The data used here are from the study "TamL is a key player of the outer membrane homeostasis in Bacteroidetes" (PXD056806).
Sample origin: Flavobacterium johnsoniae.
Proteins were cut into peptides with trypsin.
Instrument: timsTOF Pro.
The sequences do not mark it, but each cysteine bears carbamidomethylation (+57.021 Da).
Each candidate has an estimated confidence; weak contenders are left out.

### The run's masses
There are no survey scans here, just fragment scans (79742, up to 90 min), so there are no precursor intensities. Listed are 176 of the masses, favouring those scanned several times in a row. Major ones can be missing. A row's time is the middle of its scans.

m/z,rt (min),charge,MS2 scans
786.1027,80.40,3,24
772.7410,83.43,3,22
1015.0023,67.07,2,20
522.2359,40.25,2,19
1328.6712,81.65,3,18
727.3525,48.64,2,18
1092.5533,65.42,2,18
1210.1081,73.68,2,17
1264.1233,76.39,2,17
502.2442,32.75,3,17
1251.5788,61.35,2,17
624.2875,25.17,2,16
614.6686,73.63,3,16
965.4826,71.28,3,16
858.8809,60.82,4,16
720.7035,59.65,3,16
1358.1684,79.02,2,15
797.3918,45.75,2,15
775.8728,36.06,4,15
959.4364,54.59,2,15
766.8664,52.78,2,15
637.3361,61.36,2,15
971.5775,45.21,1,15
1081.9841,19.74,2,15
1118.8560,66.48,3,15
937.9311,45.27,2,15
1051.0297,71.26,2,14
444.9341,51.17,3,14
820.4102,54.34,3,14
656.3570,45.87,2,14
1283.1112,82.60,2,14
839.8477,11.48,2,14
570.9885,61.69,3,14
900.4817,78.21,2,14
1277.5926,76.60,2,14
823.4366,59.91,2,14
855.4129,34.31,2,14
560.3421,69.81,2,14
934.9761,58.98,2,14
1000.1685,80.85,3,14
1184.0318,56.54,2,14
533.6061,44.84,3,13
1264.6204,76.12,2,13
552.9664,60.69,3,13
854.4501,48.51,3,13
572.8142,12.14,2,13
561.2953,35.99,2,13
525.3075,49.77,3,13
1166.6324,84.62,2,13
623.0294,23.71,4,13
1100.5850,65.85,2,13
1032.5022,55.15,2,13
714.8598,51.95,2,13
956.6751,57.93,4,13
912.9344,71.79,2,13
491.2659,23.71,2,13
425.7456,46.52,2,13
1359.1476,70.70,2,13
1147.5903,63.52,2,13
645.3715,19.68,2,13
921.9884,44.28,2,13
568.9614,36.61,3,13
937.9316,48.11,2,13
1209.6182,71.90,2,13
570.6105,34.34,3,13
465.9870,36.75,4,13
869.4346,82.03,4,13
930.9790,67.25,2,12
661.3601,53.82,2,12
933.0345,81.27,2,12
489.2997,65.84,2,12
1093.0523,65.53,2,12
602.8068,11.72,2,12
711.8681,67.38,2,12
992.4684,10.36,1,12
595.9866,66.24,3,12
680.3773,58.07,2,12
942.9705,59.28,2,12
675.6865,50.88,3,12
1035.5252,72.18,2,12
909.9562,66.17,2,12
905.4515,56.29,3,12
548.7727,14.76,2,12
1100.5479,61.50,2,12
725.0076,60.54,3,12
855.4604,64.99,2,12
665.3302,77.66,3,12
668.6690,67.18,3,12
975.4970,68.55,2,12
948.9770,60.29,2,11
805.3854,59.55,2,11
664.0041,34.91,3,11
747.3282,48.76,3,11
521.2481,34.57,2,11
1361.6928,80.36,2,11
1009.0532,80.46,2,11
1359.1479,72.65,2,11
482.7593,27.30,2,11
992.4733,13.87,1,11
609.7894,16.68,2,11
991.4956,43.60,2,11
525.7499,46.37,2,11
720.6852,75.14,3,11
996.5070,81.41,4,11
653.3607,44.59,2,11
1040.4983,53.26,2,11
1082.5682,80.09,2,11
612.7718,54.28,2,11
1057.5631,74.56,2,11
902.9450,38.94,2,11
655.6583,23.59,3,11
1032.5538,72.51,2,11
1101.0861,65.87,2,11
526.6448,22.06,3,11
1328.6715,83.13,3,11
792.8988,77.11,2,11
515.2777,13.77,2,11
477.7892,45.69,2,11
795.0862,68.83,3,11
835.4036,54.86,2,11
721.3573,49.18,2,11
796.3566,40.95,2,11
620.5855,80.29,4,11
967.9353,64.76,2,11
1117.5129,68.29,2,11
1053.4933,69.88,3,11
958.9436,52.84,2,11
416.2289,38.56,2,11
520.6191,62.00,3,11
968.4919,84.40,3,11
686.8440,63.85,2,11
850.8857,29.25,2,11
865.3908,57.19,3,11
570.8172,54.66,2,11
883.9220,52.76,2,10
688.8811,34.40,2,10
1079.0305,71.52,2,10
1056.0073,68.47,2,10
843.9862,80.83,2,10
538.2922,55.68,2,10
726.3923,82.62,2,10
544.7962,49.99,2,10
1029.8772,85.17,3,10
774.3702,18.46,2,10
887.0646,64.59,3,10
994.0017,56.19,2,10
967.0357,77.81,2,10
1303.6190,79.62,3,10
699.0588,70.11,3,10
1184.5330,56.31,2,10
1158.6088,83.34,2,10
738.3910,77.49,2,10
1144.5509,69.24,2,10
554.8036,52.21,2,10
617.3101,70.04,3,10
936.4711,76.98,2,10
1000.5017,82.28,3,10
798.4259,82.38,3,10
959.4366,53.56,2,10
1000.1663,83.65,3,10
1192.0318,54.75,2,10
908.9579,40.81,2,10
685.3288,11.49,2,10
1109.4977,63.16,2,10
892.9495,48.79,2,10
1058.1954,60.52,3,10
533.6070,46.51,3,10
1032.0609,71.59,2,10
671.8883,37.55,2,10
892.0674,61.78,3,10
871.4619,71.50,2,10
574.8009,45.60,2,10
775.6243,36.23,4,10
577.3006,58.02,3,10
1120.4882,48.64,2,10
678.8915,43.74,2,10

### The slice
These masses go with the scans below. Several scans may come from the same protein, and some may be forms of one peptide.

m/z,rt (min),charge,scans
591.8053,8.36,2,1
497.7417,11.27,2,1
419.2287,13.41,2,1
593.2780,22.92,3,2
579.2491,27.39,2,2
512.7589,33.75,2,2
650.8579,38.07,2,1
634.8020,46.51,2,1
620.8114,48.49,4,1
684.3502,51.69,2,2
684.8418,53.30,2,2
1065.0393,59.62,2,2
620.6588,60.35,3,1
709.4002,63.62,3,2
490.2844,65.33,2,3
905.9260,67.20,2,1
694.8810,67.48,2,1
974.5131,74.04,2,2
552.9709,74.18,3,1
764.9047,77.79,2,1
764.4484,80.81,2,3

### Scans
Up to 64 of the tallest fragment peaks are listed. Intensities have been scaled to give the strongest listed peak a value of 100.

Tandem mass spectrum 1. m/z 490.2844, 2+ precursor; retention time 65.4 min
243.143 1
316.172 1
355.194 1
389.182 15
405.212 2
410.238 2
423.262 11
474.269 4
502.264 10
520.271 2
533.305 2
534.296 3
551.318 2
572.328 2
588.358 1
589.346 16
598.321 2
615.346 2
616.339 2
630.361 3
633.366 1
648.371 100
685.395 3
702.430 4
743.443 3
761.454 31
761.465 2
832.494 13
Annotation:
- y3 +YLK, 423.262
- y4 +Q, 551.318
- y5 +P, 648.371
- y6 +L, 761.454
- y7 +A, 832.494
- y4-H2O, 533.305
- y4-NH3, 534.296
- y5-NH3++, 316.172
- internal PQY, 389.182
- internal QYL, 405.212
- internal ALPQ, 410.238
- internal LPQY, 502.264
Peptide call: FALPQYLK
Confidence: 99%
Other candidates: none found

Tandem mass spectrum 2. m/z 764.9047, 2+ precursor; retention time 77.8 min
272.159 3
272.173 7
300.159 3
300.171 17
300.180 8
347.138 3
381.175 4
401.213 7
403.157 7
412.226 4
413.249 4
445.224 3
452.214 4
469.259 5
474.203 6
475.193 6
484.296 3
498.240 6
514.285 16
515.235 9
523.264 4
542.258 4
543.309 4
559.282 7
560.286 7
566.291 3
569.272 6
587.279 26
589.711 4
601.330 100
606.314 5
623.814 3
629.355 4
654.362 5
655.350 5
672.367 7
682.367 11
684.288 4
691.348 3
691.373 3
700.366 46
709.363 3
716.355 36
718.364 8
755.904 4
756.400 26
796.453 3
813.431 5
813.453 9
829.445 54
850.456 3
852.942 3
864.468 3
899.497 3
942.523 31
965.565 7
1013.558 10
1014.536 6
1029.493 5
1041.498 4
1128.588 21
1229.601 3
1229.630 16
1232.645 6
Annotation:
- y5, 601.330
- y6 +D, 716.355
- y7 +I, 829.445
- y8 +I, 942.523
- y9 +A, 1013.558
- y10 +D, 1128.588
- y11 +T, 1229.630
- b2 +LW, 300.171
- b3 +T, 401.213
- b5 +DA, 587.279
- b6 +I, 700.366
- b7 +I, 813.453
- y11-H2O++, 606.314
- b4-H2O, 498.240
- b5-H2O, 569.272
- a2, 272.173
- a6, 672.367
- prec-H2O++, 755.904
- prec-NH3++, 756.400
Peptide call: LWTDAIIDPLDTR
Confidence: 99%
Other candidates: none found

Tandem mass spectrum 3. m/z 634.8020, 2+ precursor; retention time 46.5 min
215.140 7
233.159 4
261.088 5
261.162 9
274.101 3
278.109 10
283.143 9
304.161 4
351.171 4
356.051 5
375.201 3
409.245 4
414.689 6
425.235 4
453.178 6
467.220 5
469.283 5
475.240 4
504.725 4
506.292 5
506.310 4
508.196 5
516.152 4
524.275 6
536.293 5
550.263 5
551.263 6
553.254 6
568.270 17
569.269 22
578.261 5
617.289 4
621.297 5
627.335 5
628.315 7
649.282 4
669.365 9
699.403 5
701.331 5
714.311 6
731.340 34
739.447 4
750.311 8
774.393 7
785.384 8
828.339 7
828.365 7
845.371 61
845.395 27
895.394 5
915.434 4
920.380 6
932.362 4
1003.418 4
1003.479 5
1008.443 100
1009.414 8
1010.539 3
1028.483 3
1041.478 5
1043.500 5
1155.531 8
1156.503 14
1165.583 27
Annotation:
- y2 +ER, 304.161
- y3 +Y, 467.220
- y4 +T, 568.270
- y5 +Y, 731.340
- y6 +N, 845.371
- y7 +Y, 1008.443
- y7++, 504.725
- y8 +F, 1155.531
- y8++, 578.261
- b2 +IF, 261.162
- b5 +YNY, 701.331
- y4-H2O, 550.263
- y5-NH3, 714.311
- y6-NH3, 828.365
Peptide call: IFYNYTYER
Confidence: 99%
Other candidates: none found

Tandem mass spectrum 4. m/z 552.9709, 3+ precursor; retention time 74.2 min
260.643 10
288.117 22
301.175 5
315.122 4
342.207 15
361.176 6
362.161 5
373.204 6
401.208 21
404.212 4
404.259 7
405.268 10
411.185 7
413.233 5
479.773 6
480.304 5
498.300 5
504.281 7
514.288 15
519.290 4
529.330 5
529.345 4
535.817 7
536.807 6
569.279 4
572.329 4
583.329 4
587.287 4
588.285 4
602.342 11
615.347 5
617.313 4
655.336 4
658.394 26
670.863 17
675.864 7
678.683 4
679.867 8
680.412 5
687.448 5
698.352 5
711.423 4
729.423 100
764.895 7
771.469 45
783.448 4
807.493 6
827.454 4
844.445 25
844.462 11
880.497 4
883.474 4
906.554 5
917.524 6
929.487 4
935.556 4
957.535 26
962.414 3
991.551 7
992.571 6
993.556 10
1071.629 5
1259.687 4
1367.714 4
Against scan 2, this peptide measures about 128.10 Da heavier. Shared peaks include scan 2's b5. Moved by the same mass: scan 2's y5 to 729.423 (y6 here), y6 to 844.445 (y7 here), y7 to 957.535 (y8 here).
Annotation:
- y3 +TRK, 404.259
- y4 +D, 519.290
- y6 +PL, 729.423
- y7 +D, 844.445
- y8 +I, 957.535
- y9++ +I, 535.817
- b5, 587.287
- y5-NH3, 615.347
- y6-H2O, 711.423
- y12-NH3++, 670.863
- b5-H2O, 569.279
- internal TDA, 288.117
Peptide call: LWTDAIIDPLDTRK
Confidence: 90%
Other candidates: none found

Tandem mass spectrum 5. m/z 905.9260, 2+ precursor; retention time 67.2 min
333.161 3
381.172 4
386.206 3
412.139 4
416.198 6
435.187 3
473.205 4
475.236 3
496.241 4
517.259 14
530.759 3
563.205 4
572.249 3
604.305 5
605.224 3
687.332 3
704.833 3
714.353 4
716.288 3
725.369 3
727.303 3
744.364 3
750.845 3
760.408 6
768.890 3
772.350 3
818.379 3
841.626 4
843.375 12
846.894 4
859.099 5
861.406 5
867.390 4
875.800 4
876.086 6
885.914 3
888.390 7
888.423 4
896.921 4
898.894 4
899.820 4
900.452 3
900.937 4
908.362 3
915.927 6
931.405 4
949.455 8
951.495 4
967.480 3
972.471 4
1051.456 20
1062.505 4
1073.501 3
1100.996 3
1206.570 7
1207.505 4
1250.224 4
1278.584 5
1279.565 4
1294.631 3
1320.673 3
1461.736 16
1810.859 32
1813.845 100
Annotation: nothing assigned
Peptide call: no reliable match

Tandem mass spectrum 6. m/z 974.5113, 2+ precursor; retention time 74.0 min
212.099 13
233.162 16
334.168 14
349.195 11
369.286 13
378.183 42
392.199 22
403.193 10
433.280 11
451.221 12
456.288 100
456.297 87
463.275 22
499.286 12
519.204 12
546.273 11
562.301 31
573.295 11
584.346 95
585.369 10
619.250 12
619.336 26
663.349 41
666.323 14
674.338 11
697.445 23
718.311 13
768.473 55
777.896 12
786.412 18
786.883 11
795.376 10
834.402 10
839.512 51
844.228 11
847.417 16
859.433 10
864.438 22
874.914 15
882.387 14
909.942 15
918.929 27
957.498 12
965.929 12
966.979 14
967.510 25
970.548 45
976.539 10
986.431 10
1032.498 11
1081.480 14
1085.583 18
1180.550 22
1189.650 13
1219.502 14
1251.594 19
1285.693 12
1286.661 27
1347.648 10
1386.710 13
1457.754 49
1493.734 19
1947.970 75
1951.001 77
Annotation:
- y4, 456.297
- y5 +Q, 584.346
- y6 +I, 697.445
- y7 +A, 768.473
- y8 +A, 839.512
- y9 +M, 970.548
- y12 +SNN, 1285.693
- y13 +T, 1386.710
- y14 +A, 1457.754
- b3 +VMF, 378.183
- b5 +IA, 562.301
- b6 +T, 663.349
- b8 +SN, 864.438
- b11 +NMA, 1180.550
- b12 +A, 1251.594
- b8-NH3, 847.417
- b13-NH3, 1347.648
- internal MFI, 392.199
Peptide call: VMFIATSNNMAAIQPALR
Confidence: 99%
Other candidates: none found

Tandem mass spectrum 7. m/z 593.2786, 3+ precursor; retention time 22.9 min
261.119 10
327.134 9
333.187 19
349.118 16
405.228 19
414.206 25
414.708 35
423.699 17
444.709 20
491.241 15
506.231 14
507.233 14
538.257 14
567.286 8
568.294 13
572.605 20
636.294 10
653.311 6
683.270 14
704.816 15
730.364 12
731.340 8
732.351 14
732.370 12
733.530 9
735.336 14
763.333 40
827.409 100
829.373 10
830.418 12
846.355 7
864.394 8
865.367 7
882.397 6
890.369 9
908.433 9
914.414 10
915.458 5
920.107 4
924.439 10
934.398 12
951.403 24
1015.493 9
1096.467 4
Annotation:
- y3 +ASR, 333.187
- y5 +YA, 567.286
- y6 +Y, 730.364
- y7 +P, 827.409
- y7++, 414.206
- y9 +TS, 1015.493
- b4, 506.231
- b6 +EQ, 763.333
- b7 +T, 864.394
- b8 +S, 951.403
- b7-H2O++, 423.699
- b8-NH3, 934.398
- a6, 735.336
- internal YY, 327.134
Peptide call: ARYDEQTSPYYAASR
Confidence: 99%
Other candidates: none found

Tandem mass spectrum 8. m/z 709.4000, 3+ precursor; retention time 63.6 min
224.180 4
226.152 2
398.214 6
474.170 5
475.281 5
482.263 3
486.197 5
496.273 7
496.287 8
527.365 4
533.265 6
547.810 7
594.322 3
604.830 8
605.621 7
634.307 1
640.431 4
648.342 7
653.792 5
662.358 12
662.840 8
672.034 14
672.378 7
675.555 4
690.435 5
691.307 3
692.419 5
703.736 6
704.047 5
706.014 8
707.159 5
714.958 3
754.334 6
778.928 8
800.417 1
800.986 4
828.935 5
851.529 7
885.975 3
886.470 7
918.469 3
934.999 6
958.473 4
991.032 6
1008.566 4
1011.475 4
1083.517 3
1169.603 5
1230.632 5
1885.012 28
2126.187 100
Annotation:
- y5, 527.365
- y14++, 778.928
- y17 +AEK, 1885.012
- b8, 851.529
- b10++ +DQ, 547.810
- b11++ +N, 604.830
- b12++ +D, 662.358
- b14++ +IY, 800.417
- b15++ +G, 828.935
- b2-H2O, 224.180
- prec-NH3+++, 703.736
- prec, 2126.187
Peptide call: IKAEKPALDQNDIYGILPK
Confidence: 90%
Other candidates: none found

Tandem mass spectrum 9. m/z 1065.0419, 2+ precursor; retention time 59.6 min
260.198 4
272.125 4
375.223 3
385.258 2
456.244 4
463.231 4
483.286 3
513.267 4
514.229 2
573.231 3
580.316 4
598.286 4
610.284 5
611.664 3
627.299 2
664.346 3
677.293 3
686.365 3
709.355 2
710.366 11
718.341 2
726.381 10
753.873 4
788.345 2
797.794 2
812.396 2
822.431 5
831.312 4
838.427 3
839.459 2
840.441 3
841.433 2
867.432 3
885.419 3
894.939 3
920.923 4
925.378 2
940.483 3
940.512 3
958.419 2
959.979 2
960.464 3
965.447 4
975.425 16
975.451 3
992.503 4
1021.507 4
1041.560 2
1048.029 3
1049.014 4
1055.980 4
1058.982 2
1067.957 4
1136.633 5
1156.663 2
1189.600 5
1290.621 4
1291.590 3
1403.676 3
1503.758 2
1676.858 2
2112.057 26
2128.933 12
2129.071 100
Annotation:
- y2 +IK, 260.198
- y3 +D, 375.223
- y6 +DNN, 718.341
- y8 +QE, 975.425
- y11 +TTI, 1290.621
- y12 +I, 1403.676
- b4, 456.244
- b5 +G, 513.267
- b6 +N, 627.299
- b7 +V, 726.381
- b8 +I, 839.459
- b9 +T, 940.512
- b10 +T, 1041.560
- y8-NH3, 958.419
- b6-NH3, 610.284
- b7-NH3, 709.355
- b8-NH3, 822.431
- b11-H2O, 1136.633
- prec, 2129.071
Peptide call: VIENGNVITTIQEDNNDIK
Confidence: 99%
Other candidates: none found

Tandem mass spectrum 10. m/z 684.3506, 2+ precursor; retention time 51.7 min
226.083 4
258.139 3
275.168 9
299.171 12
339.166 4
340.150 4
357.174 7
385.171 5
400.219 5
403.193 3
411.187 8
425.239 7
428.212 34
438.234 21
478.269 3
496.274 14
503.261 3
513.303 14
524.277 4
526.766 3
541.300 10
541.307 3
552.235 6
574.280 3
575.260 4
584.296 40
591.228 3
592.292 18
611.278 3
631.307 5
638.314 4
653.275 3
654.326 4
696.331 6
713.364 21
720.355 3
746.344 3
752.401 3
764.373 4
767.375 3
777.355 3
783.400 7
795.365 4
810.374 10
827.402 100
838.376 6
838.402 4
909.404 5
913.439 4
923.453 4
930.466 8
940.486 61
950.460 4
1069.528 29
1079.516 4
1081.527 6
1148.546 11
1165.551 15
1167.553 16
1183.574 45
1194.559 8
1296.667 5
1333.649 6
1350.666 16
Annotation:
- y2 +QK, 275.168
- y3 +Y, 438.234
- y5 +QF, 713.364
- y6 +N, 827.402
- y7 +I, 940.486
- y8 +E, 1069.528
- y9 +N, 1183.574
- y9++, 592.292
- y10 +L, 1296.667
- b3 +ALN, 299.171
- b4 +E, 428.212
- b5 +I, 541.300
- b7 +NQ, 783.400
- b8 +F, 930.466
- y5-NH3, 696.331
- y6-NH3, 810.374
- y7-NH3, 923.453
- y9-H2O, 1165.551
- b4-NH3, 411.187
- b5-NH3, 524.277
- b6-NH3, 638.314
- b8-NH3, 913.439
- a4, 400.219
- a5, 513.303
- internal LNE-H2O, 339.166
- internal LNE, 357.174
- internal INQF, 503.261
Peptide call: ALNEINQFYQK
Confidence: 99%
Other candidates: none found

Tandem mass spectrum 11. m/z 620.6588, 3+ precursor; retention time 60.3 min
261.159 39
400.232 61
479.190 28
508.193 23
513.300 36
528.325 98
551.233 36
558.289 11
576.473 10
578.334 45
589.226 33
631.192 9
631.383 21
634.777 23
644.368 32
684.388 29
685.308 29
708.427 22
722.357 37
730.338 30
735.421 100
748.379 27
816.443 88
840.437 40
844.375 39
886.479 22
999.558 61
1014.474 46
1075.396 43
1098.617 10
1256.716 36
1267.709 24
Annotation:
- y4, 400.232
- y5 +K, 528.325
- y9, 886.479
- y10 +I, 999.558
- y11 +V, 1098.617
- y12++ +G, 578.334
- y16++, 816.443
- b5-NH3, 589.226
- b8-NH3, 844.375
- b14-NH3++, 722.357
Peptide call: NNYDVVGVITAADKPAGR
Confidence: 90%
Other candidates: none found

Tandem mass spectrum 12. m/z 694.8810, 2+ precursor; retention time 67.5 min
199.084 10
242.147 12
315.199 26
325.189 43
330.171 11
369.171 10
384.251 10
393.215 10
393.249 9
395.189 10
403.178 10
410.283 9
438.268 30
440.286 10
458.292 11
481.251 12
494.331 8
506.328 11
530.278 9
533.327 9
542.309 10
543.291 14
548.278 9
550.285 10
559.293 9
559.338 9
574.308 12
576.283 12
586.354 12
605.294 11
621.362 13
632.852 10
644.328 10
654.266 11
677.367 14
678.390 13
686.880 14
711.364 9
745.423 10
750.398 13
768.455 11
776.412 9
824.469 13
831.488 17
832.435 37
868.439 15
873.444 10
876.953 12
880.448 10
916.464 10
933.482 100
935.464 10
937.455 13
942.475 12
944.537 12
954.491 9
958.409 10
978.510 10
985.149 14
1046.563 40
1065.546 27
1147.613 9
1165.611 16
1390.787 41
Annotation:
- y5, 548.278
- y8 +GNL, 832.435
- y9 +T, 933.482
- y10 +I, 1046.563
- y11 +T, 1147.613
- y11++, 574.308
- b3 +GAL, 242.147
- y9-NH3, 916.464
- b4-H2O, 325.189
- b5-H2O, 438.268
- b8-NH3, 711.364
Peptide call: GALTITGNLGNVMK
Confidence: 90%
Other candidates: none found

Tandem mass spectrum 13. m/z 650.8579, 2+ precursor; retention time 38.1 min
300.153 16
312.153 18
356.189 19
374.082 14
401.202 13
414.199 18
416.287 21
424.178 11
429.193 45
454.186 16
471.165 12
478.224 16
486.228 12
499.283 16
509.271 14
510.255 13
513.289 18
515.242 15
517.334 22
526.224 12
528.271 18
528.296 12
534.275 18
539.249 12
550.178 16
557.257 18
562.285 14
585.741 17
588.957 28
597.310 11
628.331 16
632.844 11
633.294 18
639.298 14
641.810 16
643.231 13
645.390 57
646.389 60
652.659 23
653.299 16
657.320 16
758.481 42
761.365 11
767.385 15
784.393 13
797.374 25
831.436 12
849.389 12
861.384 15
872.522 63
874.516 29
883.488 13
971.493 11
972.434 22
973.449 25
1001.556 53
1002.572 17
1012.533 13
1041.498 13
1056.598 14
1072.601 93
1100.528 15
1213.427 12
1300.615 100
Annotation:
- y4, 416.287
- y5 +T, 517.334
- y6 +Q, 645.390
- y7 +I, 758.481
- y8 +N, 872.522
- y9 +E, 1001.556
- y10 +A, 1072.601
- b3 +VEA, 300.153
- b4 +E, 429.193
- b7 +NIQ, 784.393
- y10-NH3++, 528.296
- b5-NH3, 526.224
- b6-NH3, 639.298
- a4, 401.202
Peptide call: VEAENIQTGVIK
Confidence: 99%
Other candidates: none found

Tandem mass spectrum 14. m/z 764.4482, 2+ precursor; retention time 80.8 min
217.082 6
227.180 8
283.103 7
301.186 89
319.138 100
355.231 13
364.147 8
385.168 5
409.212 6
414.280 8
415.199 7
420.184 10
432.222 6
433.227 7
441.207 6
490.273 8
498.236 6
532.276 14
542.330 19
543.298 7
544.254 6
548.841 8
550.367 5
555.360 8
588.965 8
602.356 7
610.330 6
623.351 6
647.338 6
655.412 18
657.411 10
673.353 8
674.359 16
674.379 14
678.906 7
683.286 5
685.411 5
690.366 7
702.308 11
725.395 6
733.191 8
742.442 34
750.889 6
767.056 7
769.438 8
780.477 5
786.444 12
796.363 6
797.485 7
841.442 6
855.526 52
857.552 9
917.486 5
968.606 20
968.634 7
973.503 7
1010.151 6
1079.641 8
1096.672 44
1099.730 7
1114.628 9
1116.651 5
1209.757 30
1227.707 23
Annotation:
- y3 +PGK, 301.186
- y5 +QL, 542.330
- y6 +L, 655.412
- y7 +S, 742.442
- y8 +L, 855.526
- y9 +L, 968.606
- y10 +Q, 1096.672
- y10++, 548.841
- y11 +I, 1209.757
- y12++ +F, 678.906
- b3 +NGF, 319.138
- b4 +I, 432.222
- b7 +QLL, 786.444
- b10 +SLQ, 1114.628
- b11 +L, 1227.707
- y10-NH3, 1079.641
- b4-NH3, 415.199
- b7-NH3, 769.438
- internal IQL, 355.231
Peptide call: NGFIQLLSLQLPGK
Confidence: 99%
Other candidates: none found

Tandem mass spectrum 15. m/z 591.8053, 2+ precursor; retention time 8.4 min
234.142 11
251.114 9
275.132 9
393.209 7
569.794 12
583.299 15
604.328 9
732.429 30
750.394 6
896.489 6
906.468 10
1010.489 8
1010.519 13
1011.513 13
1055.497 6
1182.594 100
Annotation:
- y2 +SK, 234.142
- y6, 604.328
- y7 +K, 732.429
- y9 +DY, 1010.519
- prec-NH3++, 583.299
- prec, 1182.594
- y9 M+1, 1011.513
Peptide call: TADYKPVSSSK
Confidence: 90%
Other candidates: none found

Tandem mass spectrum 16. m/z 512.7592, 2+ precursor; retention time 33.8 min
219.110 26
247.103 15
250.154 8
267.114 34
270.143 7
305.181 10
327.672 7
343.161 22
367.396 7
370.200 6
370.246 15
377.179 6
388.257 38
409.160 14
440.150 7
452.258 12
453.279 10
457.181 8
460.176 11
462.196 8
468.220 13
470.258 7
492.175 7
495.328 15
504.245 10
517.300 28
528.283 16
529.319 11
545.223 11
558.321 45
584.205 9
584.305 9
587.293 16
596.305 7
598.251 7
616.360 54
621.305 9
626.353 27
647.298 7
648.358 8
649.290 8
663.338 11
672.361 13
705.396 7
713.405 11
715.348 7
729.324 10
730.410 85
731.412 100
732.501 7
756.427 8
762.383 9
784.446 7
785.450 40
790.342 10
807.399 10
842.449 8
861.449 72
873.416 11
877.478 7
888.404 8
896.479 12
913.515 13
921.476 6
Annotation:
- y3 +LQK, 388.257
- y4 +E, 517.300
- y5 +V, 616.360
- y6 +N, 730.410
- y7 +M, 861.449
- b3 +YMN, 409.160
- y3-H2O, 370.246
- a2, 267.114
- prec-NH3++, 504.245
- internal NVE, 343.161
Peptide call: YMNVELQK
Confidence: 99%
Other candidates: none found

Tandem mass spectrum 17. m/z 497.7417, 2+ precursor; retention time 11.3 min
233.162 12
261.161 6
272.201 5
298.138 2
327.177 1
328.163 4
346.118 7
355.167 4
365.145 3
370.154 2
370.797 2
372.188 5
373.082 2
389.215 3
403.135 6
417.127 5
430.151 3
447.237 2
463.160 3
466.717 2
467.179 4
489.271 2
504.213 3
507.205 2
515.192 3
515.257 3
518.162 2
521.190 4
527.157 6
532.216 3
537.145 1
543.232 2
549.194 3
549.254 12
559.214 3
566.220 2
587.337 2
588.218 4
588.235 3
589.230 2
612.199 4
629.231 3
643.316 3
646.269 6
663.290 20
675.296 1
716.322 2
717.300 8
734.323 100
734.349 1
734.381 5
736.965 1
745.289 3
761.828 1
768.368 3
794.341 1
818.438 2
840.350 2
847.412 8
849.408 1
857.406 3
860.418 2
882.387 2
Annotation:
- y3 +NQK, 389.215
- y5 +NC, 663.290
- y6 +A, 734.323
- y7 +I, 847.412
- b2 +FI, 261.161
- y3-NH3, 372.188
- y4-NH3, 532.216
- y5-NH3, 646.269
- y6-NH3, 717.300
- a2, 233.162
- internal ANC, 346.118
Peptide call: FIANCNQK
Confidence: 99%
Other candidates: none found

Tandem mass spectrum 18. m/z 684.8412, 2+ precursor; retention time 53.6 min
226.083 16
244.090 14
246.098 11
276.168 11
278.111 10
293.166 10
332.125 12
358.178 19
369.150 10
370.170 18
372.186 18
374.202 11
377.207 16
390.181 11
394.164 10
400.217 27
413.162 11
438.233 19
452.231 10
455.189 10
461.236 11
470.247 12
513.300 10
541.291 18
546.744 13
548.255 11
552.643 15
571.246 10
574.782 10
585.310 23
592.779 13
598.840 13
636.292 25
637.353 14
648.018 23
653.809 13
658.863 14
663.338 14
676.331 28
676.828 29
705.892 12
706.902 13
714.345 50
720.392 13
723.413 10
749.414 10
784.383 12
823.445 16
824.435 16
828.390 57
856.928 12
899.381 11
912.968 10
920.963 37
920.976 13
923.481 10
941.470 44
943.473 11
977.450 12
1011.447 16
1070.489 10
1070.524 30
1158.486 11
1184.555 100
Relative to scan 10, the neutral mass is about 0.98 Da heavier. The peaks in common include that scan's b5 and y3. Moved by the same mass: that scan's b7 to 784.383, y5 to 714.345, y6 to 828.390, y7 to 941.470, y8 to 1070.524.
Annotation:
- y3 +YQK, 438.233
- y4 +F, 585.310
- y5 +Q[+0.9840], 714.345
- y6 +N, 828.390
- y7 +I, 941.470
- y8 +E, 1070.524
- y9 +N, 1184.555
- y9++, 592.779
- b5, 541.291
- b7 +NQ[+0.9840], 784.383
- a5, 513.300
- prec-NH3++, 676.331
- prec-NH3++ M+1, 676.828
Peptide call: ALNEINQ[+0.9840]FYQK
Confidence: 90%
Other candidates: ALNEIN[+0.9840]QFYQK (5%)
The doubt is over which residue is modified.

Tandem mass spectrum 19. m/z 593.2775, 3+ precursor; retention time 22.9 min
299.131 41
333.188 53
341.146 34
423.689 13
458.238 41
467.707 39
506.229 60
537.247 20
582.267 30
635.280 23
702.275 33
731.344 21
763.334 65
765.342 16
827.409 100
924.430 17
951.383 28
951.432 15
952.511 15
Same precursor as scan 7 and at about the same time. The peaks in common include that scan's b4, b6, y3 and y7.
Annotation:
- y3 +ASR, 333.188
- y7, 827.409
- b4, 506.229
- b5 +E, 635.280
- b6 +Q, 763.334
- b8 +TS, 951.432
- b7-H2O++, 423.689
- b8-NH3++, 467.707
Peptide call: ARYDEQTSPYYAASR
Confidence: 90%
Other candidates: none found

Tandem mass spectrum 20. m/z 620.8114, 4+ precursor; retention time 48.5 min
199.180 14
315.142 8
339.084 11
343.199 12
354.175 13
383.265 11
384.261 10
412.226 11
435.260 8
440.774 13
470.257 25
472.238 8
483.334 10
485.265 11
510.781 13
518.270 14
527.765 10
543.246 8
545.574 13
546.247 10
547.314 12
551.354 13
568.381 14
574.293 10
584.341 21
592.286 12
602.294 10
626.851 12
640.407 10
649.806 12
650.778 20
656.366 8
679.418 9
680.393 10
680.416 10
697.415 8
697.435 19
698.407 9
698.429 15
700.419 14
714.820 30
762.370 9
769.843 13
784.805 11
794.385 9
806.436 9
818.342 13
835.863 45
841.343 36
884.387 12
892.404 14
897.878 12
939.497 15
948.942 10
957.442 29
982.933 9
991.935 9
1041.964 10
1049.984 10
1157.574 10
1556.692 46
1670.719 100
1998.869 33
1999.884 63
Annotation:
- y8, 939.497
- y8++, 470.257
- y9++ +D, 527.765
- y10++ +E, 592.286
- y11++ +D, 649.806
- y13 +EE, 1556.692
- y14 +N, 1670.719
- y14++, 835.863
- y15++ +I, 892.404
- y17 +SQ, 1998.869
- b4, 383.265
- b7 +VSQ, 697.415
- y13-H2O++, 769.843
- b6-H2O, 551.354
- b7-H2O, 679.418
- b7-NH3, 680.393
- a2, 199.180
- internal GVVS, 343.199
- internal PSKDD, 543.246
- y17 M+1, 1999.884
Peptide call: IIGVVSQINEEDEDPSKDDIHK
Confidence: 90%
Other candidates: none found

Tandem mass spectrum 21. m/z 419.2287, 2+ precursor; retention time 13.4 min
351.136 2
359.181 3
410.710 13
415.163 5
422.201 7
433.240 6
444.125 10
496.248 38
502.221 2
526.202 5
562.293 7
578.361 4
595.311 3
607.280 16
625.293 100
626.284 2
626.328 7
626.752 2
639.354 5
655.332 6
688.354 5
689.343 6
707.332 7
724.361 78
Annotation:
- y4, 496.248
- y5 +E, 625.293
- y6 +V, 724.361
- b5, 562.293
- y3-NH3, 422.201
- y5-H2O, 607.280
- y6-NH3, 707.332
- prec-NH3++, 410.710
Peptide call: IVEGYTR
Confidence: 99%
Other candidates: none found

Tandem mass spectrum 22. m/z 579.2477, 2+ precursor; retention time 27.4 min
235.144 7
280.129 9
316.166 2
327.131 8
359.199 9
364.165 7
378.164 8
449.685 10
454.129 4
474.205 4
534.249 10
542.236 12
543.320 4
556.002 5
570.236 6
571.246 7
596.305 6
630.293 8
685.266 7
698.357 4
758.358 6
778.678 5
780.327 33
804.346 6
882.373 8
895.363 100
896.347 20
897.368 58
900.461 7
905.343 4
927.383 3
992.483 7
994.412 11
Annotation:
- y3 +PDK, 359.199
- y7, 780.327
- y8 +D, 895.363
- y9 +V, 994.412
- b3 +YVD, 378.164
- b5 +CF, 685.266
- b8 +GGP, 896.347
- a2, 235.144
- prec-H2O++, 570.236
- internal GGPD, 327.131
Peptide call: YVDCFGGPDK
Confidence: 99%
Other candidates: none found

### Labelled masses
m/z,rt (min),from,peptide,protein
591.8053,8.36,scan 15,TADYKPVSSSK,Uncharacterized domain 1-containing protein (A0A1M7DZX4)
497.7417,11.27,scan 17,FIANCNQK,"Acetyl-CoA carboxylase, carboxyltransferase component (A0A1M7BET7)"
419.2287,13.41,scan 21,IVEGYTR,lon
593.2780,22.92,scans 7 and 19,ARYDEQTSPYYAASR,"Acetyl-CoA carboxylase, carboxyltransferase component (A0A1M7BET7)"
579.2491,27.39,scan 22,YVDCFGGPDK,"Glycosyltransferase, catalytic subunit of cellulose synthase and poly-beta-1,6-N-acetylglucosamine synthase (A0A1M5MCW5)"
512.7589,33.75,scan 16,YMNVELQK,lon
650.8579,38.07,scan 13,VEAENIQTGVIK,Uncharacterized domain 1-containing protein (A0A1M7DZX4)
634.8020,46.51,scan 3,IFYNYTYER,Heptosyltransferase-2 (A0A1M5P7M6)
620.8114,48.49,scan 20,IIGVVSQINEEDEDPSKDDIHK,lon
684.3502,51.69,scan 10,ALNEINQFYQK,"CSN1S2 of Bos taurus, a contaminant"
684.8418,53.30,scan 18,ALNEINQ[+0.9840]FYQK (site uncertain),"CSN1S2 of Bos taurus, a contaminant"
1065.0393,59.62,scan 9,VIENGNVITTIQEDNNDIK,fmt
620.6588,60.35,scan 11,NNYDVVGVITAADKPAGR,fmt
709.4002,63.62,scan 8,IKAEKPALDQNDIYGILPK,"Acetyl-CoA carboxylase, carboxyltransferase component (A0A1M7BET7)"
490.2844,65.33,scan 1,FALPQYLK,"CSN1S2 of Bos taurus, a contaminant"
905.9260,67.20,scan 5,unknown,-
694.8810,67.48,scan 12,GALTITGNLGNVMK,lon
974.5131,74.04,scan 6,VMFIATSNNMAAIQPALR,lon
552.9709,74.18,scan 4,LWTDAIIDPLDTRK,"Acetyl-CoA carboxylase, carboxyltransferase component (A0A1M7BET7)"
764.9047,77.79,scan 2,LWTDAIIDPLDTR,"Acetyl-CoA carboxylase, carboxyltransferase component (A0A1M7BET7)"
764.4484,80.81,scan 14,NGFIQLLSLQLPGK,fmt

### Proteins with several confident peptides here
- Scans 1, 10 and 18: 2 peptides of Alpha-S2-casein (CSN1S2, P02663, Bos taurus), a common contaminant. These scans cover residues 96-106 and 189-196 of its 222 residues.
- Scans 2, 4, 7, 8, 17 and 19: 5 peptides of Acetyl-CoA carboxylase, carboxyltransferase component (SAMN05444388_105291, A0A1M7BET7). These scans cover residues 269-287, 365-372 and 489-517 of its 542 residues.
- Scans 6, 12, 16, 20 and 21: 5 peptides of Lon protease (lon, A5FG89). These scans cover residues 82-103, 234-241, 500-517, 566-572 and 656-669 of its 817 residues.
- Scans 9, 11 and 14: 3 peptides of Methionyl-tRNA formyltransferase (fmt, A5FNN7). These scans cover residues 25-42, 184-202 and 281-294 of its 315 residues.
- Scans 13 and 15: 2 peptides of Uncharacterized domain 1-containing protein (SAMN05444388_10349, A0A1M7DZX4). These scans cover residues 2-12 and 95-106 of its 182 residues.